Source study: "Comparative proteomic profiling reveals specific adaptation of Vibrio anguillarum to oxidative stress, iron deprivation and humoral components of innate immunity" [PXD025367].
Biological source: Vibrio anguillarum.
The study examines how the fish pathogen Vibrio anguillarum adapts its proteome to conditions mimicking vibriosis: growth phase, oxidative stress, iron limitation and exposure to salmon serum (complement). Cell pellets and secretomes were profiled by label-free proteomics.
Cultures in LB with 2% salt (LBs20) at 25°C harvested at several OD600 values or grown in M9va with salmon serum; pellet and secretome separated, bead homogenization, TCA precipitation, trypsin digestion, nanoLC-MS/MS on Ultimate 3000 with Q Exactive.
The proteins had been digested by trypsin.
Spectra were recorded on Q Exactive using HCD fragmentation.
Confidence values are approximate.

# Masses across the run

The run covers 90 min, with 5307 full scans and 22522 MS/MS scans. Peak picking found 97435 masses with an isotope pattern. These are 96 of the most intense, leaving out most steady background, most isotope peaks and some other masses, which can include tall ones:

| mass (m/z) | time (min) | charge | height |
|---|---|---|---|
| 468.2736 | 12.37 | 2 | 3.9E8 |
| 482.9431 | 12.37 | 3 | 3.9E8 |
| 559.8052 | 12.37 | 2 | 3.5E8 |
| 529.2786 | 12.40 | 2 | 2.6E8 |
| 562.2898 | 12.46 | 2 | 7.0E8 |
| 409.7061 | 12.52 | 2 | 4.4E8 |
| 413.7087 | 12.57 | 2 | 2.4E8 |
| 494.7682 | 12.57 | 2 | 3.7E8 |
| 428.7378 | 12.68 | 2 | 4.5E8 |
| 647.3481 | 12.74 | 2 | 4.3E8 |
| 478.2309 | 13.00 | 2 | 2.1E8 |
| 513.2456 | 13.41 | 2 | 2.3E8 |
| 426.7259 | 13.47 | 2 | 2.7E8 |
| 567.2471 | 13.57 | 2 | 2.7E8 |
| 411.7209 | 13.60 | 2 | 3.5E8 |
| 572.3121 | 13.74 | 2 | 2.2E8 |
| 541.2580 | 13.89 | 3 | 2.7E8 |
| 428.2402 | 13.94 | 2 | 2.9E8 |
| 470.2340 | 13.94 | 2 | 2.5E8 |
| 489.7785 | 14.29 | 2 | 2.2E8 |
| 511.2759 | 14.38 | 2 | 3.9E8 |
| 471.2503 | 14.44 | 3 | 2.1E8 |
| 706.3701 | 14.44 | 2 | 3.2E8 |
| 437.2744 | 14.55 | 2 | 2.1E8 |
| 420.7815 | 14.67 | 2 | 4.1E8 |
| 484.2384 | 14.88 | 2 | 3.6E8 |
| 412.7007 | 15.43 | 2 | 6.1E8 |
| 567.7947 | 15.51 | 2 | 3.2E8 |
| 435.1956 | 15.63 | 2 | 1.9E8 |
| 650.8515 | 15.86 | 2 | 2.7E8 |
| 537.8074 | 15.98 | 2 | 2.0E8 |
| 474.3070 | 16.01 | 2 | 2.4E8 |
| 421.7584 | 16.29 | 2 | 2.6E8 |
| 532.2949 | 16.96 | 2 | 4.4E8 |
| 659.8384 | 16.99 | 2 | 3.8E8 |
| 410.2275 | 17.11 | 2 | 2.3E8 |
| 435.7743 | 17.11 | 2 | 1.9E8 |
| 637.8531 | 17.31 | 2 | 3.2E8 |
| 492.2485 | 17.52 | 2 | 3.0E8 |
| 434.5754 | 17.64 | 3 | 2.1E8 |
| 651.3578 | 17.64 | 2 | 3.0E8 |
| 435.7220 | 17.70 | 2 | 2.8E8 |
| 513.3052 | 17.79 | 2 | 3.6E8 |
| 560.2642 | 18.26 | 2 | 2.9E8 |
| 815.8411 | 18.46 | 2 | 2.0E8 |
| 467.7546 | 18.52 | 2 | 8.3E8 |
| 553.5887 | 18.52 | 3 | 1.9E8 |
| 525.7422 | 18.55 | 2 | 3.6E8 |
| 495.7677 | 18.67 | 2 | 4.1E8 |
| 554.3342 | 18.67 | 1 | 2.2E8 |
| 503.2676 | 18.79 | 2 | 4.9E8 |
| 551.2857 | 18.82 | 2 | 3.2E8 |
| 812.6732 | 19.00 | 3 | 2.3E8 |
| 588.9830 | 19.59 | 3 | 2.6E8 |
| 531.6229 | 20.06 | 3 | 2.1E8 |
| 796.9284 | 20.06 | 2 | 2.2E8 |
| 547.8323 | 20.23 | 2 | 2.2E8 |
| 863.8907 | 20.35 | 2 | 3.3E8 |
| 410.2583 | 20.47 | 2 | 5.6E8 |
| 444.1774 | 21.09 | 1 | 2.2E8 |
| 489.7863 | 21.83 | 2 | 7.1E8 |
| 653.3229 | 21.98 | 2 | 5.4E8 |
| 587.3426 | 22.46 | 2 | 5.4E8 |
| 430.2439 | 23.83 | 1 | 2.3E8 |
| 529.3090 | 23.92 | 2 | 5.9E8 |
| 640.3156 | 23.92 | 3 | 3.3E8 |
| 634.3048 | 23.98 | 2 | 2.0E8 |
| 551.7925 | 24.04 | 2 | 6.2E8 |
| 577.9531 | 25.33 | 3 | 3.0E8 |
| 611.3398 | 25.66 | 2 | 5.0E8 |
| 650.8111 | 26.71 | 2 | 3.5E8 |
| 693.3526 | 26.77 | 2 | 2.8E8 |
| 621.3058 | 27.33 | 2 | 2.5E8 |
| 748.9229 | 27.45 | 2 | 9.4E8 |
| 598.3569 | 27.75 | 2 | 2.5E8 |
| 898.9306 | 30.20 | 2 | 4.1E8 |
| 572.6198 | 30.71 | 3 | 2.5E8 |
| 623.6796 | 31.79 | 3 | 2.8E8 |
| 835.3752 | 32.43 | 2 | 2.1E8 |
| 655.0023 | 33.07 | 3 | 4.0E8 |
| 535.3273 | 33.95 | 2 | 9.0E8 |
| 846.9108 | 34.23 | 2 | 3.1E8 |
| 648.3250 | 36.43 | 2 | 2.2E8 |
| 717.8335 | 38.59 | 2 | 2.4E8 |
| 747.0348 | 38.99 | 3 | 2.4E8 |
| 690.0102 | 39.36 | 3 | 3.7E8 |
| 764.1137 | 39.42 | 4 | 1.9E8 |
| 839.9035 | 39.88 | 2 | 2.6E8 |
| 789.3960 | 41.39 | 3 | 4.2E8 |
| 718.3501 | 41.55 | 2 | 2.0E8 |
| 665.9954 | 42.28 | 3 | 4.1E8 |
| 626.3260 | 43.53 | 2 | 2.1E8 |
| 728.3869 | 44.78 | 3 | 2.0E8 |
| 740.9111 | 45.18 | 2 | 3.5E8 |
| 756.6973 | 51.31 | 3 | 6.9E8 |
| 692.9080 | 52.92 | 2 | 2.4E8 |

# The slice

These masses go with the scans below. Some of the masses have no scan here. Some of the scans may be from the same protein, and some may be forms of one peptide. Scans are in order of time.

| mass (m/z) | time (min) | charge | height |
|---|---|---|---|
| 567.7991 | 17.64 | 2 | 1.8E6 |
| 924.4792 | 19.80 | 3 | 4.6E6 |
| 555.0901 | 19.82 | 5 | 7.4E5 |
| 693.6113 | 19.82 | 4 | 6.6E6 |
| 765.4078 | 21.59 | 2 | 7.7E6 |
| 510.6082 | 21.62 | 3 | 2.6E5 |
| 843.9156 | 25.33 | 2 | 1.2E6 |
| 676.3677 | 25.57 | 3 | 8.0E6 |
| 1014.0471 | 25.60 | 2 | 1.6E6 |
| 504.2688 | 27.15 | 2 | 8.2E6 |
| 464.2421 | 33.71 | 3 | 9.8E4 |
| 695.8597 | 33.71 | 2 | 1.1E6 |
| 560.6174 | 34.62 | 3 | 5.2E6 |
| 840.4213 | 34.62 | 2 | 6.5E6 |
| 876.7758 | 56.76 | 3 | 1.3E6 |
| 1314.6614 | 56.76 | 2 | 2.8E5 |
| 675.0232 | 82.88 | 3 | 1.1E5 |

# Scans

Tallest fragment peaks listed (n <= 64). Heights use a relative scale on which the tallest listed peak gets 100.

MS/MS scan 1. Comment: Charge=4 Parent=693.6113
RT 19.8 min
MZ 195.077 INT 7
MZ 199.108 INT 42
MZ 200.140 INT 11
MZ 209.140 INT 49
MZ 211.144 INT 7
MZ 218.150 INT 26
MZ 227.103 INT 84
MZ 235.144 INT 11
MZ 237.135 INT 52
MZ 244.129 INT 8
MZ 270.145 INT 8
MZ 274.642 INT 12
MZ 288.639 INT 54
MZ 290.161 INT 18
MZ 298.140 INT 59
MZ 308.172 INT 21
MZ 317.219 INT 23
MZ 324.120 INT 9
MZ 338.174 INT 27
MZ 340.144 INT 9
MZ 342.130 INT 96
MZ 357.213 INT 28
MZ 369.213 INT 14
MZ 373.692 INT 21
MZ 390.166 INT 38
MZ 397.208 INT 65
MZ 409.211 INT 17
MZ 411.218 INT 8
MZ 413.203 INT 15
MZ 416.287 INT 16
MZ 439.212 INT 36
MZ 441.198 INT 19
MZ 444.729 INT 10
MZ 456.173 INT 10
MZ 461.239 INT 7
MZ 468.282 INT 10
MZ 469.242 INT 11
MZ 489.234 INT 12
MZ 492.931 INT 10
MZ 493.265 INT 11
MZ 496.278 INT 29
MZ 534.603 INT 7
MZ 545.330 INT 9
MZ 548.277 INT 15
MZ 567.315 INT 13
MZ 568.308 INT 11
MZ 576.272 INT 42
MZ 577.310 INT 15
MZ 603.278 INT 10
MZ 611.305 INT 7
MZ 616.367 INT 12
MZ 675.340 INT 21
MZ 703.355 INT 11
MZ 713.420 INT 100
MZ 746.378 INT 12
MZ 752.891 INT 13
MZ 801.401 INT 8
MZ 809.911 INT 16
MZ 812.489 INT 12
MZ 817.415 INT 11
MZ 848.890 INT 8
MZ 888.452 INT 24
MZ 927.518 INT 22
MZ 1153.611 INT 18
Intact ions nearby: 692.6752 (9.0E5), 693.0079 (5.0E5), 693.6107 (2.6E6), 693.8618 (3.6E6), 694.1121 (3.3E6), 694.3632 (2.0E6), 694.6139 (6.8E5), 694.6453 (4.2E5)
Candidate: HVAMHVAAAKPEYVNPEDVPAEVVAK
Est. probability: 99%
Also possible: n/a
Protein: Elongation factor Ts (tsf, A0ABD4QSC8)
Annotation:
MZ 195.077 INT 7 = ?
MZ 199.108 INT 42 = internal PE-CO
MZ 200.140 INT 11 = y2-H2O
MZ 209.140 INT 49 = a2
MZ 211.144 INT 7 = ?
MZ 218.150 INT 26 = y2
MZ 227.103 INT 84 = internal PE
MZ 235.144 INT 11 = ?
MZ 237.135 INT 52 = b2
MZ 244.129 INT 8 = ?
MZ 270.145 INT 8 = ?
MZ 274.642 INT 12 = ?
MZ 288.639 INT 54 = b5^2
MZ 290.161 INT 18 = b3-H2O
MZ 298.140 INT 59 = internal PAE
MZ 308.172 INT 21 = b3
MZ 317.219 INT 23 = y3
MZ 324.120 INT 9 = internal PED-H2O
MZ 338.174 INT 27 = b6^2
MZ 340.144 INT 9 = internal AMH
MZ 342.130 INT 96 = internal PED
MZ 357.213 INT 28 = y7^2
MZ 369.213 INT 14 = ?
MZ 373.692 INT 21 = b7^2
MZ 390.166 INT 38 = internal PEY
MZ 397.208 INT 65 = internal VPAE
MZ 409.211 INT 17 = b8^2
MZ 411.218 INT 8 = a4
MZ 413.203 INT 15 = ?
MZ 416.287 INT 16 = y4
MZ 439.212 INT 36 = b4
MZ 441.198 INT 19 = internal PEDV
MZ 444.729 INT 10 = b9^2
MZ 456.173 INT 10 = internal NPED
MZ 461.239 INT 7 = ?
MZ 468.282 INT 10 = ?
MZ 469.242 INT 11 = b13^3
MZ 489.234 INT 12 = internal PEYV
MZ 492.931 INT 10 = ?
MZ 493.265 INT 11 = ?
MZ 496.278 INT 29 = internal PAEVV
MZ 534.603 INT 7 = ?
MZ 545.330 INT 9 = y5
MZ 548.277 INT 15 = a5
MZ 567.315 INT 13 = internal PAEVVA
MZ 568.308 INT 11 = y11-H2O^2
MZ 576.272 INT 42 = b5
MZ 577.310 INT 15 = y11^2
MZ 603.278 INT 10 = internal PEYVN
MZ 611.305 INT 7 = ?
MZ 616.367 INT 12 = y6
MZ 675.340 INT 21 = b6
MZ 703.355 INT 11 = b13^2
MZ 713.420 INT 100 = y7
MZ 746.378 INT 12 = b7
MZ 752.891 INT 13 = b14^2
MZ 801.401 INT 8 = b15-NH3^2
MZ 809.911 INT 16 = b15^2
MZ 812.489 INT 12 = y8
MZ 817.415 INT 11 = b8
MZ 848.890 INT 8 = ?
MZ 888.452 INT 24 = b9
MZ 927.518 INT 22 = y9
MZ 1153.611 INT 18 = y11

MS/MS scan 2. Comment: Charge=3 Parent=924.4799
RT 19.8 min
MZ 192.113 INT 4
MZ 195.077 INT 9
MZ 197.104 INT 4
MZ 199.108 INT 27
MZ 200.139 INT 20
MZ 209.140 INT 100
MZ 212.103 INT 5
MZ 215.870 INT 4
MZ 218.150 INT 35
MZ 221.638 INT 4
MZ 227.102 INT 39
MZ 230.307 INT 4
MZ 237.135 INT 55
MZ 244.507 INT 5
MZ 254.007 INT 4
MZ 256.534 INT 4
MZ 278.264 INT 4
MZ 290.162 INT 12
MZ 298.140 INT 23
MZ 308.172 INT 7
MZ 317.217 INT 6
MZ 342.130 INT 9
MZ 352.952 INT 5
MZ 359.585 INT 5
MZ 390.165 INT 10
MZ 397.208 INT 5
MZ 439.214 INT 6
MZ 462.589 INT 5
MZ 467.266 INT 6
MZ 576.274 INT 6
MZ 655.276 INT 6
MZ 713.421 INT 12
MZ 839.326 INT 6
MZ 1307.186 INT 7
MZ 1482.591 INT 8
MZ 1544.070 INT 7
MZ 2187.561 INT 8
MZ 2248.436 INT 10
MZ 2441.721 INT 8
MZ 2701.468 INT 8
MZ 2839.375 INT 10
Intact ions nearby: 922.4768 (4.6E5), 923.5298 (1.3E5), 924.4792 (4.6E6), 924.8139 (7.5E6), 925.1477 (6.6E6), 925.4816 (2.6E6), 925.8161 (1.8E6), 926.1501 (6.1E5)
Same neutral mass as scan 1, at another charge and at about the same time. The peaks in common include that scan's b2, b3, b4, b5, y2, y3 and y7.
Candidate: HVAMHVAAAKPEYVNPEDVPAEVVAK
Est. probability: 90%
Also possible: n/a
Protein: Elongation factor Ts (tsf, A0ABD4QSC8)
Annotation:
MZ 192.113 INT 4 = ?
MZ 195.077 INT 9 = ?
MZ 197.104 INT 4 = ?
MZ 199.108 INT 27 = internal PE-CO
MZ 200.139 INT 20 = y2-H2O
MZ 209.140 INT 100 = a2
MZ 212.103 INT 5 = internal NP
MZ 215.870 INT 4 = ?
MZ 218.150 INT 35 = y2
MZ 221.638 INT 4 = ?
MZ 227.102 INT 39 = internal PE
MZ 230.307 INT 4 = ?
MZ 237.135 INT 55 = b2
MZ 244.507 INT 5 = ?
MZ 254.007 INT 4 = ?
MZ 256.534 INT 4 = ?
MZ 278.264 INT 4 = ?
MZ 290.162 INT 12 = b3-H2O
MZ 298.140 INT 23 = internal PAE
MZ 308.172 INT 7 = b3
MZ 317.217 INT 6 = y3
MZ 342.130 INT 9 = internal PED
MZ 352.952 INT 5 = ?
MZ 359.585 INT 5 = ?
MZ 390.165 INT 10 = internal PEY
MZ 397.208 INT 5 = internal VPAE
MZ 439.214 INT 6 = b4
MZ 462.589 INT 5 = ?
MZ 467.266 INT 6 = ?
MZ 576.274 INT 6 = b5
MZ 655.276 INT 6 = ?
MZ 713.421 INT 12 = y7
MZ 839.326 INT 6 = ?
MZ 1307.186 INT 7 = ?
MZ 1482.591 INT 8 = ?
MZ 1544.070 INT 7 = ?
MZ 2187.561 INT 8 = ?
MZ 2248.436 INT 10 = ?
MZ 2441.721 INT 8 = ?
MZ 2701.468 INT 8 = ?
MZ 2839.375 INT 10 = ?

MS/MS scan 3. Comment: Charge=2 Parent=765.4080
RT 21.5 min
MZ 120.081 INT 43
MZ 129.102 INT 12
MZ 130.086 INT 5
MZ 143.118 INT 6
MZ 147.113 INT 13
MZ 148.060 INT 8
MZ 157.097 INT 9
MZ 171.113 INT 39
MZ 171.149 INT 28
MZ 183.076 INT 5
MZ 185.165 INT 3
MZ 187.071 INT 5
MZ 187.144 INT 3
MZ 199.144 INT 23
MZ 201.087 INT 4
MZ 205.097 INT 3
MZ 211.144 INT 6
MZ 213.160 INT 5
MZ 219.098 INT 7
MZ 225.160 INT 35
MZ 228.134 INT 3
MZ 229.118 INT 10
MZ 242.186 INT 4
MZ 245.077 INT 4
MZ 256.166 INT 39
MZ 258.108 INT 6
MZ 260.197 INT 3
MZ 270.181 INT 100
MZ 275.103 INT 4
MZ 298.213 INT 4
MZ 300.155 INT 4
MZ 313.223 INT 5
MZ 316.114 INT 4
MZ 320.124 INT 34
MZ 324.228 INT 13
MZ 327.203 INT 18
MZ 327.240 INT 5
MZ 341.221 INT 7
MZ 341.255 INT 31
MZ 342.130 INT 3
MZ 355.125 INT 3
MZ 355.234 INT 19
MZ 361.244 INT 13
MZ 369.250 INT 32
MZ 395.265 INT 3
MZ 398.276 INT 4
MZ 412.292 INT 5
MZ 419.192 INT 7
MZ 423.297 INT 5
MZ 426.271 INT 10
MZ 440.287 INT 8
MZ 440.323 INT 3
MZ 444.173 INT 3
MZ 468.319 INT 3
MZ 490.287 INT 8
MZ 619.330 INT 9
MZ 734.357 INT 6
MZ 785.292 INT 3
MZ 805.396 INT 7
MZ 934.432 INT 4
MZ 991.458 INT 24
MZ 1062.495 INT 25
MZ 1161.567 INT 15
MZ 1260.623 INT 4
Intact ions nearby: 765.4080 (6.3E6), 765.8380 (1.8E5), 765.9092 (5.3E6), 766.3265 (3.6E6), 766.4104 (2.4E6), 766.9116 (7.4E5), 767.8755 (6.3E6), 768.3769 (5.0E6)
Candidate: IGVVVAGEADEETIK
Est. probability: 99%
Also possible: n/a
Protein: Elongation factor Ts (tsf, A0ABD4QSC8)
Annotation:
MZ 120.081 INT 43 = ?
MZ 129.102 INT 12 = y1-H2O
MZ 130.086 INT 5 = y1-NH3
MZ 143.118 INT 6 = a2
MZ 147.113 INT 13 = y1
MZ 148.060 INT 8 = ?
MZ 157.097 INT 9 = internal GV
MZ 171.113 INT 39 = b2
MZ 171.149 INT 28 = internal VV-CO
MZ 183.076 INT 5 = internal EA-H2O
MZ 185.165 INT 3 = ?
MZ 187.071 INT 5 = internal GE
MZ 187.144 INT 3 = ?
MZ 199.144 INT 23 = internal VV
MZ 201.087 INT 4 = internal EA
MZ 205.097 INT 3 = ?
MZ 211.144 INT 6 = ?
MZ 213.160 INT 5 = ?
MZ 219.098 INT 7 = ?
MZ 225.160 INT 35 = ?
MZ 228.134 INT 3 = internal VAG
MZ 229.118 INT 10 = ?
MZ 242.186 INT 4 = a3
MZ 245.077 INT 4 = internal DE
MZ 256.166 INT 39 = internal GVV
MZ 258.108 INT 6 = internal AGE
MZ 260.197 INT 3 = y2
MZ 270.181 INT 100 = b3
MZ 275.103 INT 4 = ?
MZ 298.213 INT 4 = internal VVV
MZ 300.155 INT 4 = ?
MZ 313.223 INT 5 = ?
MZ 316.114 INT 4 = internal EAD
MZ 320.124 INT 34 = ?
MZ 324.228 INT 13 = ?
MZ 327.203 INT 18 = internal VVAG
MZ 327.240 INT 5 = ?
MZ 341.221 INT 7 = ?
MZ 341.255 INT 31 = a4
MZ 342.130 INT 3 = ?
MZ 355.125 INT 3 = ?
MZ 355.234 INT 19 = internal GVVV
MZ 361.244 INT 13 = y3
MZ 369.250 INT 32 = b4
MZ 395.265 INT 3 = ?
MZ 398.276 INT 4 = ?
MZ 412.292 INT 5 = ?
MZ 419.192 INT 7 = ?
MZ 423.297 INT 5 = ?
MZ 426.271 INT 10 = ?
MZ 440.287 INT 8 = ?
MZ 440.323 INT 3 = a5
MZ 444.173 INT 3 = ?
MZ 468.319 INT 3 = b5
MZ 490.287 INT 8 = y4
MZ 619.330 INT 9 = y5
MZ 734.357 INT 6 = y6
MZ 785.292 INT 3 = ?
MZ 805.396 INT 7 = y7
MZ 934.432 INT 4 = y8
MZ 991.458 INT 24 = y9
MZ 1062.495 INT 25 = y10
MZ 1161.567 INT 15 = y11
MZ 1260.623 INT 4 = y12

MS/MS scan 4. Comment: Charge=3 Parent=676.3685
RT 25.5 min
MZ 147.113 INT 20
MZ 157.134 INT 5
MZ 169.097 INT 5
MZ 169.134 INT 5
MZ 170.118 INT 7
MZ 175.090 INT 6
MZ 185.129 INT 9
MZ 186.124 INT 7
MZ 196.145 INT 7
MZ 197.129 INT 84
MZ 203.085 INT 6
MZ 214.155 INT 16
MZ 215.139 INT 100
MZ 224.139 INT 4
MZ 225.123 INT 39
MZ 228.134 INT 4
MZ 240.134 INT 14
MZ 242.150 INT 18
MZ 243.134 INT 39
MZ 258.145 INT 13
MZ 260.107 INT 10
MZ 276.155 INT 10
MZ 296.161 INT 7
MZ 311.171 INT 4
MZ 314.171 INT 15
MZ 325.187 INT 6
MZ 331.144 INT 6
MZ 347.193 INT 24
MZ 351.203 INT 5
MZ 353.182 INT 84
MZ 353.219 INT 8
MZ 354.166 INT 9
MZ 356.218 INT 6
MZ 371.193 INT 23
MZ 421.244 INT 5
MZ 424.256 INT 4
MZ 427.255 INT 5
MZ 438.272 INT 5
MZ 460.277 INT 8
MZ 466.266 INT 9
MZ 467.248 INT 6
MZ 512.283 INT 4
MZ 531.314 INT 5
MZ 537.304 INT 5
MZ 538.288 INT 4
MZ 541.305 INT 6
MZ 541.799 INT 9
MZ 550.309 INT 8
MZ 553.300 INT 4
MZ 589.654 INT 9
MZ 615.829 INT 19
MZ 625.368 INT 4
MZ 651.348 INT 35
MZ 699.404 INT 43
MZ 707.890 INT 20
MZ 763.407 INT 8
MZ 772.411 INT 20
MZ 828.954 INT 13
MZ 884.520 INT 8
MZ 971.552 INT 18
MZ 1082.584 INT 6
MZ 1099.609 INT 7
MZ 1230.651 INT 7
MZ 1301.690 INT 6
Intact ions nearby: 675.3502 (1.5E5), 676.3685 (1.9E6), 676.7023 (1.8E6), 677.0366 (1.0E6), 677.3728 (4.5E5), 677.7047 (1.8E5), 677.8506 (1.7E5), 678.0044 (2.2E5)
Candidate: EIQIEIAMQSGKPAAIAEK
Est. probability: 99%
Also possible: n/a
Protein: Elongation factor Ts (tsf, A0ABD4QSC8)
Annotation:
MZ 147.113 INT 20 = y1
MZ 157.134 INT 5 = internal IA-CO
MZ 169.097 INT 5 = internal PA
MZ 169.134 INT 5 = ?
MZ 170.118 INT 7 = ?
MZ 175.090 INT 6 = internal AM-CO
MZ 185.129 INT 9 = internal IA
MZ 186.124 INT 7 = internal GK
MZ 196.145 INT 7 = ?
MZ 197.129 INT 84 = ?
MZ 203.085 INT 6 = internal AM
MZ 214.155 INT 16 = internal IQ-CO
MZ 215.139 INT 100 = a2
MZ 224.139 INT 4 = ?
MZ 225.123 INT 39 = b2-H2O
MZ 228.134 INT 4 = ?
MZ 240.134 INT 14 = internal PAA
MZ 242.150 INT 18 = internal IQ
MZ 243.134 INT 39 = b2
MZ 258.145 INT 13 = y2-H2O
MZ 260.107 INT 10 = internal MQ
MZ 276.155 INT 10 = y2
MZ 296.161 INT 7 = internal EIA-H2O
MZ 311.171 INT 4 = ?
MZ 314.171 INT 15 = internal EIA
MZ 325.187 INT 6 = ?
MZ 331.144 INT 6 = internal AMQ
MZ 347.193 INT 24 = y3
MZ 351.203 INT 5 = ?
MZ 353.182 INT 84 = b3-H2O
MZ 353.219 INT 8 = internal PAAI
MZ 354.166 INT 9 = b3-NH3
MZ 356.218 INT 6 = internal IEI
MZ 371.193 INT 23 = b3
MZ 421.244 INT 5 = ?
MZ 424.256 INT 4 = internal PAAIA
MZ 427.255 INT 5 = internal IEIA
MZ 438.272 INT 5 = ?
MZ 460.277 INT 8 = y4
MZ 466.266 INT 9 = b4-H2O
MZ 467.248 INT 6 = b4-NH3
MZ 512.283 INT 4 = ?
MZ 531.314 INT 5 = y5
MZ 537.304 INT 5 = ?
MZ 538.288 INT 4 = ?
MZ 541.305 INT 6 = y11-H2O^2
MZ 541.799 INT 9 = y11-NH3^2
MZ 550.309 INT 8 = y11^2
MZ 553.300 INT 4 = internal PAAIAE
MZ 589.654 INT 9 = ?
MZ 615.829 INT 19 = y12^2
MZ 625.368 INT 4 = ?
MZ 651.348 INT 35 = y13^2
MZ 699.404 INT 43 = y7
MZ 707.890 INT 20 = y14^2
MZ 763.407 INT 8 = y15-H2O^2
MZ 772.411 INT 20 = y15^2
MZ 828.954 INT 13 = y16^2
MZ 884.520 INT 8 = y9
MZ 971.552 INT 18 = y10
MZ 1082.584 INT 6 = y11-NH3
MZ 1099.609 INT 7 = y11
MZ 1230.651 INT 7 = y12
MZ 1301.690 INT 6 = y13

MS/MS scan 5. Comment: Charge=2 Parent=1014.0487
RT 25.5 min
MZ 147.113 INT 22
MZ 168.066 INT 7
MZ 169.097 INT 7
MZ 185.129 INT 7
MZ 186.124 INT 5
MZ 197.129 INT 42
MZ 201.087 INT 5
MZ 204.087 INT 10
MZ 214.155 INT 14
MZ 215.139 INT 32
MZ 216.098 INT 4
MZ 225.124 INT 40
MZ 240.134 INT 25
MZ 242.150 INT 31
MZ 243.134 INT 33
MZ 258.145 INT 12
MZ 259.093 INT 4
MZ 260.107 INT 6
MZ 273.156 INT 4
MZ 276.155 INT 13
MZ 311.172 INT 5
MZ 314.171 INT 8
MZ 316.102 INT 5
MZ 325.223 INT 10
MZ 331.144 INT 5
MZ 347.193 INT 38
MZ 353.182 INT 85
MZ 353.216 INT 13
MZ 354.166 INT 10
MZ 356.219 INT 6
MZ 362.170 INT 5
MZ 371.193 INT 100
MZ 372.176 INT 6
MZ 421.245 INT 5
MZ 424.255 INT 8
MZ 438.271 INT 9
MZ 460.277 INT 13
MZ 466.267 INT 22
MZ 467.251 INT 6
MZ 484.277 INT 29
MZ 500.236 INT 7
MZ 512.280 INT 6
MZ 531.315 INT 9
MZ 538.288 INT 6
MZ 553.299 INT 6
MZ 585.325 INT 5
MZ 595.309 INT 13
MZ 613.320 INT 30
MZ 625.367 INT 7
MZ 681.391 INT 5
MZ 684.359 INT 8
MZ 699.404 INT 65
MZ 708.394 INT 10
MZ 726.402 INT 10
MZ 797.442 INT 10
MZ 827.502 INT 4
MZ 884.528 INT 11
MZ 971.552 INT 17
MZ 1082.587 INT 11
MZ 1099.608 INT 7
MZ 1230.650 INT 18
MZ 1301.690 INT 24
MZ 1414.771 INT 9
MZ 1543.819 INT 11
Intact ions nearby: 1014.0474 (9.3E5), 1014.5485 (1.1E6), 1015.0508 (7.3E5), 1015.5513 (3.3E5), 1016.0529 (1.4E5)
Same neutral mass as scan 4, at another charge and at about the same time. Recurring here: scan 4's y4, y5, y7, y9, y10, y11, y12 and y13.
Candidate: EIQIEIAMQSGKPAAIAEK
Est. probability: 99%
Also possible: n/a
Protein: Elongation factor Ts (tsf, A0ABD4QSC8)
Annotation:
MZ 147.113 INT 22 = y1
MZ 168.066 INT 7 = ?
MZ 169.097 INT 7 = internal PA
MZ 185.129 INT 7 = internal IA
MZ 186.124 INT 5 = internal GK
MZ 197.129 INT 42 = ?
MZ 201.087 INT 5 = internal AE
MZ 204.087 INT 10 = ?
MZ 214.155 INT 14 = internal IQ-CO
MZ 215.139 INT 32 = a2
MZ 216.098 INT 4 = internal QS
MZ 225.124 INT 40 = b2-H2O
MZ 240.134 INT 25 = internal PAA
MZ 242.150 INT 31 = internal IQ
MZ 243.134 INT 33 = b2
MZ 258.145 INT 12 = y2-H2O
MZ 259.093 INT 4 = ?
MZ 260.107 INT 6 = internal MQ
MZ 273.156 INT 4 = internal SGK
MZ 276.155 INT 13 = y2
MZ 311.172 INT 5 = ?
MZ 314.171 INT 8 = internal EIA
MZ 316.102 INT 5 = ?
MZ 325.223 INT 10 = ?
MZ 331.144 INT 5 = internal AMQ
MZ 347.193 INT 38 = y3
MZ 353.182 INT 85 = b3-H2O
MZ 353.216 INT 13 = internal PAAI
MZ 354.166 INT 10 = b3-NH3
MZ 356.219 INT 6 = internal IEI
MZ 362.170 INT 5 = ?
MZ 371.193 INT 100 = b3
MZ 372.176 INT 6 = ?
MZ 421.245 INT 5 = ?
MZ 424.255 INT 8 = internal PAAIA
MZ 438.271 INT 9 = ?
MZ 460.277 INT 13 = y4
MZ 466.267 INT 22 = b4-H2O
MZ 467.251 INT 6 = b4-NH3
MZ 484.277 INT 29 = b4
MZ 500.236 INT 7 = ?
MZ 512.280 INT 6 = ?
MZ 531.315 INT 9 = y5
MZ 538.288 INT 6 = ?
MZ 553.299 INT 6 = internal PAAIAE
MZ 585.325 INT 5 = y6-NH3
MZ 595.309 INT 13 = b5-H2O
MZ 613.320 INT 30 = b5
MZ 625.367 INT 7 = ?
MZ 681.391 INT 5 = y7-H2O
MZ 684.359 INT 8 = ?
MZ 699.404 INT 65 = y7
MZ 708.394 INT 10 = b6-H2O
MZ 726.402 INT 10 = b6
MZ 797.442 INT 10 = b7
MZ 827.502 INT 4 = y8
MZ 884.528 INT 11 = y9
MZ 971.552 INT 17 = y10
MZ 1082.587 INT 11 = y11-NH3
MZ 1099.608 INT 7 = y11
MZ 1230.650 INT 18 = y12
MZ 1301.690 INT 24 = y13
MZ 1414.771 INT 9 = y14
MZ 1543.819 INT 11 = y15

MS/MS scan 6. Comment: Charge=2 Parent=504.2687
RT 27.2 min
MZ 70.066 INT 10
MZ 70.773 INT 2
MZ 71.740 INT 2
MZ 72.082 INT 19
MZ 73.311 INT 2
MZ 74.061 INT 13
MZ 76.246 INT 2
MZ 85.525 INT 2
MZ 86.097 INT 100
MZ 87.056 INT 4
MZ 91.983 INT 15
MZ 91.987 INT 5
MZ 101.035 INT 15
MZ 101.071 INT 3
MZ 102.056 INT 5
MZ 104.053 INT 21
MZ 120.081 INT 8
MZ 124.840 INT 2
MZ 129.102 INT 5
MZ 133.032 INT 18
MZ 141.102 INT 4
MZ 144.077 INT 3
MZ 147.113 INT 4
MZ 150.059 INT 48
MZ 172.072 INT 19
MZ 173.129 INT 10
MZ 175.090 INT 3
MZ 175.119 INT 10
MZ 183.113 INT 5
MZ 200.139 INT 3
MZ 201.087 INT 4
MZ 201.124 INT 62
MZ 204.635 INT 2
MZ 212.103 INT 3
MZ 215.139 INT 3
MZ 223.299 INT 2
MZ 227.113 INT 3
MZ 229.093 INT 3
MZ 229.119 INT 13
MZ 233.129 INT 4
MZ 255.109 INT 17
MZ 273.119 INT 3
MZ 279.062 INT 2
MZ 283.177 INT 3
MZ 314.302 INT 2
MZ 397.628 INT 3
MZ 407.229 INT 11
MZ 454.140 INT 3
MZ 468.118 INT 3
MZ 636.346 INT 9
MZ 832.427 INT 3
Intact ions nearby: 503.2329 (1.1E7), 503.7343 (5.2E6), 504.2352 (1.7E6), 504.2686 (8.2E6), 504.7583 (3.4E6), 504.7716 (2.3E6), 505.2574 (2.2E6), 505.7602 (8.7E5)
Candidate: [Carbamyl]-GATVTNFVR
Est. probability: 85%
Also possible: something unlisted (15%)
Protein: Elongation factor Ts (tsf, A0ABD4QSC8)
Annotation:
MZ 70.066 INT 10 = ?
MZ 70.773 INT 2 = ?
MZ 71.740 INT 2 = ?
MZ 72.082 INT 19 = imm(V)
MZ 73.311 INT 2 = ?
MZ 74.061 INT 13 = imm(T)
MZ 76.246 INT 2 = ?
MZ 85.525 INT 2 = ?
MZ 86.097 INT 100 = ?
MZ 87.056 INT 4 = imm(N)
MZ 91.983 INT 15 = ?
MZ 91.987 INT 5 = ?
MZ 101.035 INT 15 = b1
MZ 101.071 INT 3 = ?
MZ 102.056 INT 5 = ?
MZ 104.053 INT 21 = ?
MZ 120.081 INT 8 = imm(F)
MZ 124.840 INT 2 = ?
MZ 129.102 INT 5 = ?
MZ 133.032 INT 18 = ?
MZ 141.102 INT 4 = ?
MZ 144.077 INT 3 = a2
MZ 147.113 INT 4 = ?
MZ 150.059 INT 48 = ?
MZ 172.072 INT 19 = b2
MZ 173.129 INT 10 = ?
MZ 175.090 INT 3 = ?
MZ 175.119 INT 10 = y1
MZ 183.113 INT 5 = ?
MZ 200.139 INT 3 = ?
MZ 201.087 INT 4 = ?
MZ 201.124 INT 62 = ?
MZ 204.635 INT 2 = ?
MZ 212.103 INT 3 = ?
MZ 215.139 INT 3 = ?
MZ 223.299 INT 2 = ?
MZ 227.113 INT 3 = ?
MZ 229.093 INT 3 = ?
MZ 229.119 INT 13 = ?
MZ 233.129 INT 4 = ?
MZ 255.109 INT 17 = b3-H2O
MZ 273.119 INT 3 = b3
MZ 279.062 INT 2 = ?
MZ 283.177 INT 3 = ?
MZ 314.302 INT 2 = ?
MZ 397.628 INT 3 = ?
MZ 407.229 INT 11 = ?
MZ 454.140 INT 3 = ?
MZ 468.118 INT 3 = ?
MZ 636.346 INT 9 = y5
MZ 832.427 INT 3 = ?

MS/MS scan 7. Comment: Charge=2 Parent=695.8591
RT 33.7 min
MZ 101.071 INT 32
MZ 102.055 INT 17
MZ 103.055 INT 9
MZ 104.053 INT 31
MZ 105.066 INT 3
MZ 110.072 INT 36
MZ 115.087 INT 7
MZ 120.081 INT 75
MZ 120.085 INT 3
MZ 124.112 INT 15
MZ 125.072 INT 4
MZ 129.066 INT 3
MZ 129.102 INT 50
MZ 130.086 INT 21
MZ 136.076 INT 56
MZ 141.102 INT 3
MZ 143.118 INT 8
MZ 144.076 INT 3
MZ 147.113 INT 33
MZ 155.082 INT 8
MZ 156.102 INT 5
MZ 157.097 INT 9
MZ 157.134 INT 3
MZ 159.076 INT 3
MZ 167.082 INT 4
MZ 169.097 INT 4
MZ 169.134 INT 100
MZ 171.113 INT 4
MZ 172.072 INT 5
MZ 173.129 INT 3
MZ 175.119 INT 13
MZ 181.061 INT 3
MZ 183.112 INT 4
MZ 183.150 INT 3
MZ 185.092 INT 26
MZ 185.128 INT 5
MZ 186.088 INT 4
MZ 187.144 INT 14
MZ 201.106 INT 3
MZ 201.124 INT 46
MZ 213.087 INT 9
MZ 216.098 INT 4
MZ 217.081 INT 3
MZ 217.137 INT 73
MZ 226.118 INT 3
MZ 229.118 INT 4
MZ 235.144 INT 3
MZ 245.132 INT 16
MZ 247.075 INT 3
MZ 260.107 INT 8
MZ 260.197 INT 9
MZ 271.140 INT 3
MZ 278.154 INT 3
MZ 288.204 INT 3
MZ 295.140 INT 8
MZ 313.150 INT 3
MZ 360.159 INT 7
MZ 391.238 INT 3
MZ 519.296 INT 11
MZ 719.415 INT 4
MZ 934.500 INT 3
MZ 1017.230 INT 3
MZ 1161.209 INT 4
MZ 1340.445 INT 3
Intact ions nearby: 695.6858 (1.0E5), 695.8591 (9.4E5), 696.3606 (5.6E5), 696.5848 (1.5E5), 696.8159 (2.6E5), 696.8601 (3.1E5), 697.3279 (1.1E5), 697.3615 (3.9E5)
Candidate: IMDPSQTVGAMLK
Est. probability: 99%
Also possible: n/a
Protein: Elongation factor Ts (tsf, A0ABD4QSC8)
Annotation:
MZ 101.071 INT 32 = imm(Q)
MZ 102.055 INT 17 = ?
MZ 103.055 INT 9 = ?
MZ 104.053 INT 31 = imm(M)
MZ 105.066 INT 3 = ?
MZ 110.072 INT 36 = ?
MZ 115.087 INT 7 = ?
MZ 120.081 INT 75 = ?
MZ 120.085 INT 3 = ?
MZ 124.112 INT 15 = ?
MZ 125.072 INT 4 = ?
MZ 129.066 INT 3 = ?
MZ 129.102 INT 50 = y1-H2O
MZ 130.086 INT 21 = y1-NH3
MZ 136.076 INT 56 = ?
MZ 141.102 INT 3 = ?
MZ 143.118 INT 8 = ?
MZ 144.076 INT 3 = ?
MZ 147.113 INT 33 = y1
MZ 155.082 INT 8 = ?
MZ 156.102 INT 5 = ?
MZ 157.097 INT 9 = ?
MZ 157.134 INT 3 = ?
MZ 159.076 INT 3 = ?
MZ 167.082 INT 4 = ?
MZ 169.097 INT 4 = ?
MZ 169.134 INT 100 = ?
MZ 171.113 INT 4 = ?
MZ 172.072 INT 5 = ?
MZ 173.129 INT 3 = ?
MZ 175.119 INT 13 = ?
MZ 181.061 INT 3 = ?
MZ 183.112 INT 4 = ?
MZ 183.150 INT 3 = ?
MZ 185.092 INT 26 = ?
MZ 185.128 INT 5 = ?
MZ 186.088 INT 4 = ?
MZ 187.144 INT 14 = ?
MZ 201.106 INT 3 = ?
MZ 201.124 INT 46 = ?
MZ 213.087 INT 9 = ?
MZ 216.098 INT 4 = ?
MZ 217.081 INT 3 = ?
MZ 217.137 INT 73 = a2
MZ 226.118 INT 3 = ?
MZ 229.118 INT 4 = ?
MZ 235.144 INT 3 = ?
MZ 245.132 INT 16 = b2
MZ 247.075 INT 3 = ?
MZ 260.107 INT 8 = internal GAM
MZ 260.197 INT 9 = y2
MZ 271.140 INT 3 = ?
MZ 278.154 INT 3 = ?
MZ 288.204 INT 3 = ?
MZ 295.140 INT 8 = internal PSQ-H2O
MZ 313.150 INT 3 = internal PSQ
MZ 360.159 INT 7 = b3
MZ 391.238 INT 3 = y3
MZ 519.296 INT 11 = y5
MZ 719.415 INT 4 = y7
MZ 934.500 INT 3 = y9
MZ 1017.230 INT 3 = ?
MZ 1161.209 INT 4 = ?
MZ 1340.445 INT 3 = ?

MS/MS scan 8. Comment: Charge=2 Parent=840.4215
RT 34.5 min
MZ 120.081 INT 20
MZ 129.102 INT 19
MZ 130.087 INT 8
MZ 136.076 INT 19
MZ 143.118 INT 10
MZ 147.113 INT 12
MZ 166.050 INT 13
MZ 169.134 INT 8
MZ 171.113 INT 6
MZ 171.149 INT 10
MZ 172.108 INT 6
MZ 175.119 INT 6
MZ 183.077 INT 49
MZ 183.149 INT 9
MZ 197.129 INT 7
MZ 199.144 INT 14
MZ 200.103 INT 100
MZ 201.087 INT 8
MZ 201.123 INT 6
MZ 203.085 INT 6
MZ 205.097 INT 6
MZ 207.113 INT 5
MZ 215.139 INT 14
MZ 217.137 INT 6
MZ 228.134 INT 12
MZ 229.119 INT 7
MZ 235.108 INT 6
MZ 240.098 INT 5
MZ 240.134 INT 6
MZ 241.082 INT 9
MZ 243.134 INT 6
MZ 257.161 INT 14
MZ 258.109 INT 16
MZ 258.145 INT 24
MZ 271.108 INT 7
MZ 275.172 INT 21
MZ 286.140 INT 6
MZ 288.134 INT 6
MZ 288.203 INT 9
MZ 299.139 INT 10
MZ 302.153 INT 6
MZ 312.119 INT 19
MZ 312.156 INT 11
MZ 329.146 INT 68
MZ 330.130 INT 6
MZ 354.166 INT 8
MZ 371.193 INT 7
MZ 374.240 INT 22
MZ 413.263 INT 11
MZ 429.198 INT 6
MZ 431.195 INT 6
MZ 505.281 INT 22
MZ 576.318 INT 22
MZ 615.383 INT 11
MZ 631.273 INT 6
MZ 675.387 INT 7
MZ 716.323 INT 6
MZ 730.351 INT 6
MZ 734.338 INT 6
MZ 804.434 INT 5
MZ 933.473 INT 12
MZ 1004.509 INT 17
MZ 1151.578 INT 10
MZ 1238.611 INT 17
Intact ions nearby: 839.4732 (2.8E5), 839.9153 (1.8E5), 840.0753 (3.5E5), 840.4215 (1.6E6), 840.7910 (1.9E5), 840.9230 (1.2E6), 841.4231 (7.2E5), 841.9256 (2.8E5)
Candidate: AQELSFAEEVAMVQK
Est. probability: 99%
Also possible: n/a
Protein: Elongation factor Ts (tsf, A0ABD4QSC8)
Annotation:
MZ 120.081 INT 20 = imm(F)
MZ 129.102 INT 19 = y1-H2O
MZ 130.087 INT 8 = y1-NH3
MZ 136.076 INT 19 = ?
MZ 143.118 INT 10 = internal VA-CO
MZ 147.113 INT 12 = y1
MZ 166.050 INT 13 = ?
MZ 169.134 INT 8 = ?
MZ 171.113 INT 6 = internal VA
MZ 171.149 INT 10 = ?
MZ 172.108 INT 6 = a2
MZ 175.119 INT 6 = ?
MZ 183.077 INT 49 = b2-NH3
MZ 183.149 INT 9 = ?
MZ 197.129 INT 7 = ?
MZ 199.144 INT 14 = ?
MZ 200.103 INT 100 = b2
MZ 201.087 INT 8 = internal AE
MZ 201.123 INT 6 = internal LS
MZ 203.085 INT 6 = internal AM
MZ 205.097 INT 6 = ?
MZ 207.113 INT 5 = internal SF-CO
MZ 215.139 INT 14 = internal EL-CO
MZ 217.137 INT 6 = ?
MZ 228.134 INT 12 = internal VQ
MZ 229.119 INT 7 = internal EV
MZ 235.108 INT 6 = internal SF
MZ 240.098 INT 5 = internal QE-H2O
MZ 240.134 INT 6 = ?
MZ 241.082 INT 9 = ?
MZ 243.134 INT 6 = internal EL
MZ 257.161 INT 14 = y2-H2O
MZ 258.109 INT 16 = internal QE
MZ 258.145 INT 24 = y2-NH3
MZ 271.108 INT 7 = ?
MZ 275.172 INT 21 = y2
MZ 286.140 INT 6 = ?
MZ 288.134 INT 6 = ?
MZ 288.203 INT 9 = ?
MZ 299.139 INT 10 = ?
MZ 302.153 INT 6 = internal VAM
MZ 312.119 INT 19 = b3-NH3
MZ 312.156 INT 11 = ?
MZ 329.146 INT 68 = b3
MZ 330.130 INT 6 = internal AEE
MZ 354.166 INT 8 = ?
MZ 371.193 INT 7 = internal QEL
MZ 374.240 INT 22 = y3
MZ 413.263 INT 11 = ?
MZ 429.198 INT 6 = internal AEEV
MZ 431.195 INT 6 = internal EVAM
MZ 505.281 INT 22 = y4
MZ 576.318 INT 22 = y5
MZ 615.383 INT 11 = ?
MZ 631.273 INT 6 = ?
MZ 675.387 INT 7 = y6
MZ 716.323 INT 6 = ?
MZ 730.351 INT 6 = ?
MZ 734.338 INT 6 = ?
MZ 804.434 INT 5 = y7
MZ 933.473 INT 12 = y8
MZ 1004.509 INT 17 = y9
MZ 1151.578 INT 10 = y10
MZ 1238.611 INT 17 = y11

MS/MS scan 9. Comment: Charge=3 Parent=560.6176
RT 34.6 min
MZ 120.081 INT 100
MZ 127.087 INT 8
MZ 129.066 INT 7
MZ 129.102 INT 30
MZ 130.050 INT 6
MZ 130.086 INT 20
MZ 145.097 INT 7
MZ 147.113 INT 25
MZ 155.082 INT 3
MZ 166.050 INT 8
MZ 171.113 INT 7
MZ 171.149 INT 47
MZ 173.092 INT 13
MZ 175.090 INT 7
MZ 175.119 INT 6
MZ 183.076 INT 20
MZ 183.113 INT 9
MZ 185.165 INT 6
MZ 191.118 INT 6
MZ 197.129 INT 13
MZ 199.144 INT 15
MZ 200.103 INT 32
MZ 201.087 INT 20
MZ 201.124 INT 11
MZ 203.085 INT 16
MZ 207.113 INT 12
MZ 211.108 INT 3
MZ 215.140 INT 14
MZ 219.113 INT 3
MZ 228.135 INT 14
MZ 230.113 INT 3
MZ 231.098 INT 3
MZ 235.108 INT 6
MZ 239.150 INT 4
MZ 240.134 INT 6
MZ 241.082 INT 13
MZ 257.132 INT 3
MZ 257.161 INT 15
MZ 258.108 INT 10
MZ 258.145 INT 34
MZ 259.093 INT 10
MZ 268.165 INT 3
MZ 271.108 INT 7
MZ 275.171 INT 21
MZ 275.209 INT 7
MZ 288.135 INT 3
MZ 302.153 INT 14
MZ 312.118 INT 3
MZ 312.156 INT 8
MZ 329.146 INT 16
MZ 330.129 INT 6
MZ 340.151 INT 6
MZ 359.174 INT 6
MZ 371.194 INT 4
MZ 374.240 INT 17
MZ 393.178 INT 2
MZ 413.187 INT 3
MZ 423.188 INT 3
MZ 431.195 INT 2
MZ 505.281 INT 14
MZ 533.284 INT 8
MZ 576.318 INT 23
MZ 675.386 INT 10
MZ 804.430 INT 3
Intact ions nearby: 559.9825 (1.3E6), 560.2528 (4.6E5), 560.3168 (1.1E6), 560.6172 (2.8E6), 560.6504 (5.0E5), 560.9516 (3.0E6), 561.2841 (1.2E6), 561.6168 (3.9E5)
Same neutral mass as scan 8, in a different charge state and at about the same time. Recurring here: scan 8's b3, y1, y2, y3, y4, y5, y6 and y7.
Candidate: AQELSFAEEVAMVQK
Est. probability: 99%
Also possible: n/a
Protein: Elongation factor Ts (tsf, A0ABD4QSC8)
Annotation:
MZ 120.081 INT 100 = imm(F)
MZ 127.087 INT 8 = ?
MZ 129.066 INT 7 = ?
MZ 129.102 INT 30 = y1-H2O
MZ 130.050 INT 6 = ?
MZ 130.086 INT 20 = y1-NH3
MZ 145.097 INT 7 = ?
MZ 147.113 INT 25 = y1
MZ 155.082 INT 3 = ?
MZ 166.050 INT 8 = ?
MZ 171.113 INT 7 = internal VA
MZ 171.149 INT 47 = ?
MZ 173.092 INT 13 = internal AE-CO
MZ 175.090 INT 7 = internal AM-CO
MZ 175.119 INT 6 = ?
MZ 183.076 INT 20 = b2-NH3
MZ 183.113 INT 9 = internal LS-H2O
MZ 185.165 INT 6 = ?
MZ 191.118 INT 6 = internal FA-CO
MZ 197.129 INT 13 = ?
MZ 199.144 INT 15 = ?
MZ 200.103 INT 32 = b2
MZ 201.087 INT 20 = internal AE
MZ 201.124 INT 11 = internal LS
MZ 203.085 INT 16 = internal AM
MZ 207.113 INT 12 = internal SF-CO
MZ 211.108 INT 3 = ?
MZ 215.140 INT 14 = ?
MZ 219.113 INT 3 = internal FA
MZ 228.135 INT 14 = internal VQ
MZ 230.113 INT 3 = internal QE-CO
MZ 231.098 INT 3 = internal EE-CO
MZ 235.108 INT 6 = internal SF
MZ 239.150 INT 4 = ?
MZ 240.134 INT 6 = ?
MZ 241.082 INT 13 = internal EE-H2O
MZ 257.132 INT 3 = ?
MZ 257.161 INT 15 = y2-H2O
MZ 258.108 INT 10 = internal QE
MZ 258.145 INT 34 = y2-NH3
MZ 259.093 INT 10 = internal EE
MZ 268.165 INT 3 = ?
MZ 271.108 INT 7 = ?
MZ 275.171 INT 21 = y2
MZ 275.209 INT 7 = ?
MZ 288.135 INT 3 = ?
MZ 302.153 INT 14 = internal VAM
MZ 312.118 INT 3 = b3-NH3
MZ 312.156 INT 8 = ?
MZ 329.146 INT 16 = b3
MZ 330.129 INT 6 = internal AEE
MZ 340.151 INT 6 = ?
MZ 359.174 INT 6 = internal MVQ
MZ 371.194 INT 4 = internal QEL
MZ 374.240 INT 17 = y3
MZ 393.178 INT 2 = ?
MZ 413.187 INT 3 = ?
MZ 423.188 INT 3 = ?
MZ 431.195 INT 2 = internal EVAM
MZ 505.281 INT 14 = y4
MZ 533.284 INT 8 = ?
MZ 576.318 INT 23 = y5
MZ 675.386 INT 10 = y6
MZ 804.430 INT 3 = y7

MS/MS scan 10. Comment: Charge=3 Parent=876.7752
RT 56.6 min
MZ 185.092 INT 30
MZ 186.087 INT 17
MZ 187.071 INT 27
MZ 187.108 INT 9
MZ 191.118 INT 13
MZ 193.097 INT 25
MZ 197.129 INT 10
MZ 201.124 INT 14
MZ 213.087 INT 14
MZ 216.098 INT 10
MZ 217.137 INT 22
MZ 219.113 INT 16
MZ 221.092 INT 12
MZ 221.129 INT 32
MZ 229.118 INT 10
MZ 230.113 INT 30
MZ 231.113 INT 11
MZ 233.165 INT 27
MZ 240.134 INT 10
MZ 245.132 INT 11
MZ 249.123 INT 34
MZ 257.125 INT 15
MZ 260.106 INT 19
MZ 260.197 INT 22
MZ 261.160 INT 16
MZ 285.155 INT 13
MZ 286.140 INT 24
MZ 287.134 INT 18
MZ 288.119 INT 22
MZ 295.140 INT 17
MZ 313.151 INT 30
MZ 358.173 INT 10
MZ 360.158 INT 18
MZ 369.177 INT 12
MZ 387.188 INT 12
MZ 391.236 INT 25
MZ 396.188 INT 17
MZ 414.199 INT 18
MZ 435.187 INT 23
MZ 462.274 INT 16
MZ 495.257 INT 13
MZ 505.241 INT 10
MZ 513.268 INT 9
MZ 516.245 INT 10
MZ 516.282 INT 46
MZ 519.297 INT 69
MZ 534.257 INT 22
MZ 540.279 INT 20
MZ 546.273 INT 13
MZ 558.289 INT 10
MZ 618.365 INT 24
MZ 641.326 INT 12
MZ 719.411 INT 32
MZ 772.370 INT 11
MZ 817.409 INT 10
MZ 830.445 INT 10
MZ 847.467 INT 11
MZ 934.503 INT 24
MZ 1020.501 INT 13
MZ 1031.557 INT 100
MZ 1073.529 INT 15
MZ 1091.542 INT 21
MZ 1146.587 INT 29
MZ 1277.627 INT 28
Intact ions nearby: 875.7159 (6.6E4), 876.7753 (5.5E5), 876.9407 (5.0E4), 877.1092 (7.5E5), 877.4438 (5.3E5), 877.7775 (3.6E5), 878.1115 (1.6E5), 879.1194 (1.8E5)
Against scan 7, the neutral mass is about 1237.60 Da heavier. Recurring here: scan 7's y2, y3, y5, y7 and y9.
Candidate: FTGEVSLTGQAFIMDPSQTVGAMLK
Est. probability: 99%
Also possible: n/a
Protein: Elongation factor Ts (tsf, A0ABD4QSC8)
Annotation:
MZ 185.092 INT 30 = internal PS
MZ 186.087 INT 17 = internal GQ
MZ 187.071 INT 27 = internal GE
MZ 187.108 INT 9 = internal VS
MZ 191.118 INT 13 = internal AF-CO
MZ 193.097 INT 25 = ?
MZ 197.129 INT 10 = ?
MZ 201.124 INT 14 = internal SL
MZ 213.087 INT 14 = internal DP
MZ 216.098 INT 10 = internal SQ
MZ 217.137 INT 22 = internal IM-CO
MZ 219.113 INT 16 = internal AF
MZ 221.092 INT 12 = ?
MZ 221.129 INT 32 = a2
MZ 229.118 INT 10 = internal EV
MZ 230.113 INT 30 = internal QT
MZ 231.113 INT 11 = b2-H2O
MZ 233.165 INT 27 = internal FI-CO
MZ 240.134 INT 10 = ?
MZ 245.132 INT 11 = internal IM
MZ 249.123 INT 34 = b2
MZ 257.125 INT 15 = internal GQA
MZ 260.106 INT 19 = internal GAM
MZ 260.197 INT 22 = y2
MZ 261.160 INT 16 = internal FI
MZ 285.155 INT 13 = ?
MZ 286.140 INT 24 = internal GEV
MZ 287.134 INT 18 = internal TGQ
MZ 288.119 INT 22 = internal TGE
MZ 295.140 INT 17 = internal PSQ-H2O
MZ 313.151 INT 30 = internal PSQ
MZ 358.173 INT 10 = internal TGQA
MZ 360.158 INT 18 = internal IMD
MZ 369.177 INT 12 = ?
MZ 387.188 INT 12 = internal TGEV
MZ 391.236 INT 25 = y3
MZ 396.188 INT 17 = ?
MZ 414.199 INT 18 = internal PSQT
MZ 435.187 INT 23 = b4
MZ 462.274 INT 16 = y4
MZ 495.257 INT 13 = ?
MZ 505.241 INT 10 = ?
MZ 513.268 INT 9 = internal PSQTV
MZ 516.245 INT 10 = b5-H2O
MZ 516.282 INT 46 = y10^2
MZ 519.297 INT 69 = y5
MZ 534.257 INT 22 = b5
MZ 540.279 INT 20 = ?
MZ 546.273 INT 13 = ?
MZ 558.289 INT 10 = ?
MZ 618.365 INT 24 = y6
MZ 641.326 INT 12 = ?
MZ 719.411 INT 32 = y7
MZ 772.370 INT 11 = ?
MZ 817.409 INT 10 = b8-H2O
MZ 830.445 INT 10 = y8-NH3
MZ 847.467 INT 11 = y8
MZ 934.503 INT 24 = y9
MZ 1020.501 INT 13 = b10
MZ 1031.557 INT 100 = y10
MZ 1073.529 INT 15 = b11-H2O
MZ 1091.542 INT 21 = b11
MZ 1146.587 INT 29 = y11
MZ 1277.627 INT 28 = y12

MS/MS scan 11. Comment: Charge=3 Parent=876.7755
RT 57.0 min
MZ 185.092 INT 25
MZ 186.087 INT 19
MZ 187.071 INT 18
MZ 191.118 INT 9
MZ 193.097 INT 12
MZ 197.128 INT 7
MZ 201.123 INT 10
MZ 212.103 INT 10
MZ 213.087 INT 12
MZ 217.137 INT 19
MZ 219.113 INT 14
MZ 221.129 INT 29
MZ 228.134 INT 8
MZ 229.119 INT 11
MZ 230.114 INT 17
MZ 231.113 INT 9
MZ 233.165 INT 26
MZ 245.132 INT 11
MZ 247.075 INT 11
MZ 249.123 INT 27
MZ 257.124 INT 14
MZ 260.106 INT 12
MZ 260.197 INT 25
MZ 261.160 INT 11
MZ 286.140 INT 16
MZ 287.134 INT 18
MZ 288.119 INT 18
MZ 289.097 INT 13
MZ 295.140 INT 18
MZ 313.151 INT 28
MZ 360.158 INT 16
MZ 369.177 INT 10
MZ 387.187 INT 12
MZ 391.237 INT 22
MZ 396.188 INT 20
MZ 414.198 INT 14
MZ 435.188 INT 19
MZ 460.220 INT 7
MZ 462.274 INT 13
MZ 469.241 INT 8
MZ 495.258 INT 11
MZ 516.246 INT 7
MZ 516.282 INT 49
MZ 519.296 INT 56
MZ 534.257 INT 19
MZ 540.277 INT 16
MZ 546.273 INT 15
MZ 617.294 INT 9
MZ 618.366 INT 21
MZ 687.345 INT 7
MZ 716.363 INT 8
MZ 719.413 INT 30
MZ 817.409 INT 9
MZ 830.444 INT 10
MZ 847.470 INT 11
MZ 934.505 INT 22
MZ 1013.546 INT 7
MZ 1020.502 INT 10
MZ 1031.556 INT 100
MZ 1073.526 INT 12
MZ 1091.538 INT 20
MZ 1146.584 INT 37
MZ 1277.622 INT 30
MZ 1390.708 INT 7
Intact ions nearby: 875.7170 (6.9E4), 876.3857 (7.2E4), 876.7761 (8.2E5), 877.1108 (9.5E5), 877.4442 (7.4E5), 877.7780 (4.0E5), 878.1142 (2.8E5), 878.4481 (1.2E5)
The same precursor as scan 10 and at about the same time. Recurring here: that scan's y6, y7, y8, y9, y10, y10^2, y11 and y12.
Candidate: FTGEVSLTGQAFIMDPSQTVGAMLK
Est. probability: 99%
Also possible: n/a
Protein: Elongation factor Ts (tsf, A0ABD4QSC8)
Annotation:
MZ 185.092 INT 25 = internal PS
MZ 186.087 INT 19 = internal GQ
MZ 187.071 INT 18 = internal GE
MZ 191.118 INT 9 = internal AF-CO
MZ 193.097 INT 12 = ?
MZ 197.128 INT 7 = ?
MZ 201.123 INT 10 = internal SL
MZ 212.103 INT 10 = internal QT-H2O
MZ 213.087 INT 12 = internal DP
MZ 217.137 INT 19 = internal IM-CO
MZ 219.113 INT 14 = internal AF
MZ 221.129 INT 29 = a2
MZ 228.134 INT 8 = internal VGA
MZ 229.119 INT 11 = internal EV
MZ 230.114 INT 17 = internal QT
MZ 231.113 INT 9 = b2-H2O
MZ 233.165 INT 26 = internal FI-CO
MZ 245.132 INT 11 = internal IM
MZ 247.075 INT 11 = internal MD
MZ 249.123 INT 27 = b2
MZ 257.124 INT 14 = internal GQA
MZ 260.106 INT 12 = internal GAM
MZ 260.197 INT 25 = y2
MZ 261.160 INT 11 = internal FI
MZ 286.140 INT 16 = internal GEV
MZ 287.134 INT 18 = internal TGQ
MZ 288.119 INT 18 = internal TGE
MZ 289.097 INT 13 = ?
MZ 295.140 INT 18 = internal PSQ-H2O
MZ 313.151 INT 28 = internal PSQ
MZ 360.158 INT 16 = internal IMD
MZ 369.177 INT 10 = ?
MZ 387.187 INT 12 = internal TGEV
MZ 391.237 INT 22 = y3
MZ 396.188 INT 20 = ?
MZ 414.198 INT 14 = internal PSQT
MZ 435.188 INT 19 = b4
MZ 460.220 INT 7 = ?
MZ 462.274 INT 13 = y4
MZ 469.241 INT 8 = ?
MZ 495.258 INT 11 = ?
MZ 516.246 INT 7 = b5-H2O
MZ 516.282 INT 49 = y10^2
MZ 519.296 INT 56 = y5
MZ 534.257 INT 19 = b5
MZ 540.277 INT 16 = ?
MZ 546.273 INT 15 = ?
MZ 617.294 INT 9 = ?
MZ 618.366 INT 21 = y6
MZ 687.345 INT 7 = y13-NH3^2
MZ 716.363 INT 8 = b7-H2O
MZ 719.413 INT 30 = y7
MZ 817.409 INT 9 = b8-H2O
MZ 830.444 INT 10 = y8-NH3
MZ 847.470 INT 11 = y8
MZ 934.505 INT 22 = y9
MZ 1013.546 INT 7 = y10-H2O
MZ 1020.502 INT 10 = b10
MZ 1031.556 INT 100 = y10
MZ 1073.526 INT 12 = b11-H2O
MZ 1091.538 INT 20 = b11
MZ 1146.584 INT 37 = y11
MZ 1277.622 INT 30 = y12
MZ 1390.708 INT 7 = y13

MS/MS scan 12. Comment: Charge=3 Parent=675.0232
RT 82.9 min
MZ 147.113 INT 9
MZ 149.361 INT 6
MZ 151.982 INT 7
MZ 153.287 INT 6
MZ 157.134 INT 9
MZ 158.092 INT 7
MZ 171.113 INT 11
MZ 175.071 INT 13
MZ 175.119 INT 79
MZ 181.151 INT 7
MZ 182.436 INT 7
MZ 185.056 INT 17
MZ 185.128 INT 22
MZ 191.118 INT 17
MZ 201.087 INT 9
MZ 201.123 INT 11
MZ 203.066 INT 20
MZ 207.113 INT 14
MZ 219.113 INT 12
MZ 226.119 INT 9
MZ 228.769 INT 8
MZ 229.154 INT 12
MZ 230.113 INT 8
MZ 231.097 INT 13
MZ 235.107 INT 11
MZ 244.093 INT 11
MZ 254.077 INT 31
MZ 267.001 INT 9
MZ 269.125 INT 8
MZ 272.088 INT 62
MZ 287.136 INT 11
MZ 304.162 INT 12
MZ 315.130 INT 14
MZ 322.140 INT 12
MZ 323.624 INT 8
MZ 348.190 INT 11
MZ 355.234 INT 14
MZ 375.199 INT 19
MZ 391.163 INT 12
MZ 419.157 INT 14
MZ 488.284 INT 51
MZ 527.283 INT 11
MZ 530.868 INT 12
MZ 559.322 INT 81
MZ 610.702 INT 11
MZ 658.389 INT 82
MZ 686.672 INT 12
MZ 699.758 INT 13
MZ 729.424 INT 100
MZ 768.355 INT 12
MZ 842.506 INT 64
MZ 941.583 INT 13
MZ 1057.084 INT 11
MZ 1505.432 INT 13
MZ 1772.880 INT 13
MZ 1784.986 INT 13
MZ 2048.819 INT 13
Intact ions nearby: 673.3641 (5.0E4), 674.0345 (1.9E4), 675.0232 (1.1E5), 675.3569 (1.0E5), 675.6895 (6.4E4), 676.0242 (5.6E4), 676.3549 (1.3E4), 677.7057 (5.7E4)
Candidate: DSSFLAFANEVLAVALAER
Est. probability: 99%
Also possible: n/a
Protein: Elongation factor Ts (tsf, A0ABD4QSC8)
Annotation:
MZ 147.113 INT 9 = ?
MZ 149.361 INT 6 = ?
MZ 151.982 INT 7 = ?
MZ 153.287 INT 6 = ?
MZ 157.134 INT 9 = internal LA-CO
MZ 158.092 INT 7 = y1-NH3
MZ 171.113 INT 11 = internal AV
MZ 175.071 INT 13 = a2
MZ 175.119 INT 79 = y1
MZ 181.151 INT 7 = ?
MZ 182.436 INT 7 = ?
MZ 185.056 INT 17 = b2-H2O
MZ 185.128 INT 22 = internal LA
MZ 191.118 INT 17 = internal AF-CO
MZ 201.087 INT 9 = internal AE
MZ 201.123 INT 11 = ?
MZ 203.066 INT 20 = b2
MZ 207.113 INT 14 = internal SF-CO
MZ 219.113 INT 12 = internal AF
MZ 226.119 INT 9 = ?
MZ 228.769 INT 8 = ?
MZ 229.154 INT 12 = ?
MZ 230.113 INT 8 = ?
MZ 231.097 INT 13 = ?
MZ 235.107 INT 11 = internal SF
MZ 244.093 INT 11 = internal NE
MZ 254.077 INT 31 = ?
MZ 267.001 INT 9 = ?
MZ 269.125 INT 8 = ?
MZ 272.088 INT 62 = b3-H2O
MZ 287.136 INT 11 = y2-NH3
MZ 304.162 INT 12 = y2
MZ 315.130 INT 14 = internal ANE
MZ 322.140 INT 12 = internal SSF
MZ 323.624 INT 8 = ?
MZ 348.190 INT 11 = internal SFL
MZ 355.234 INT 14 = internal LAVA
MZ 375.199 INT 19 = y3
MZ 391.163 INT 12 = ?
MZ 419.157 INT 14 = b4-H2O
MZ 488.284 INT 51 = y4
MZ 527.283 INT 11 = ?
MZ 530.868 INT 12 = ?
MZ 559.322 INT 81 = y5
MZ 610.702 INT 11 = ?
MZ 658.389 INT 82 = y6
MZ 686.672 INT 12 = ?
MZ 699.758 INT 13 = ?
MZ 729.424 INT 100 = y7
MZ 768.355 INT 12 = b7
MZ 842.506 INT 64 = y8
MZ 941.583 INT 13 = y9
MZ 1057.084 INT 11 = ?
MZ 1505.432 INT 13 = ?
MZ 1772.880 INT 13 = ?
MZ 1784.986 INT 13 = ?
MZ 2048.819 INT 13 = ?

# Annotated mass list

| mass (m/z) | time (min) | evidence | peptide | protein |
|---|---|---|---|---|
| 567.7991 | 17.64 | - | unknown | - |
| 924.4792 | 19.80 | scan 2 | HVAMHVAAAKPEYVNPEDVPAEVVAK | tsf |
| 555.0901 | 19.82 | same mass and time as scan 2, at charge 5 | HVAMHVAAAKPEYVNPEDVPAEVVAK | tsf |
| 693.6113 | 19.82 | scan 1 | HVAMHVAAAKPEYVNPEDVPAEVVAK | tsf |
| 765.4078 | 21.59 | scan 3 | IGVVVAGEADEETIK | tsf |
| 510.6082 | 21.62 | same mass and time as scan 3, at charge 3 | IGVVVAGEADEETIK | tsf |
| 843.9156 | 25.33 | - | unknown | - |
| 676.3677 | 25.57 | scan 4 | EIQIEIAMQSGKPAAIAEK | tsf |
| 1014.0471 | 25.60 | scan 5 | EIQIEIAMQSGKPAAIAEK | tsf |
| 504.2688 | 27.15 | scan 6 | [Carbamyl]-GATVTNFVR | tsf |
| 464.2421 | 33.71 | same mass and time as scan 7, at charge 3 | IMDPSQTVGAMLK | tsf |
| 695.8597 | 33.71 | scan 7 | IMDPSQTVGAMLK | tsf |
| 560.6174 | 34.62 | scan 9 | AQELSFAEEVAMVQK | tsf |
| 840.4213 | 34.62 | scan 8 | AQELSFAEEVAMVQK | tsf |
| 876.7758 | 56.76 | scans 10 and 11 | FTGEVSLTGQAFIMDPSQTVGAMLK | tsf |
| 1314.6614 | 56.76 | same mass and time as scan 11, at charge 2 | FTGEVSLTGQAFIMDPSQTVGAMLK | tsf |
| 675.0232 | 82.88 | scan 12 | DSSFLAFANEVLAVALAER | tsf |

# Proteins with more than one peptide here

- Scans 1, 2, 3, 4, 5, 6, 7, 8, 9, 10, 11 and 12: 8 peptides of Elongation factor Ts (tsf, A0ABD4QSC8). These scans cover residues 86-104, 151-191, 194-212, 221-245, 248-256 and 266-280 of its 281 residues.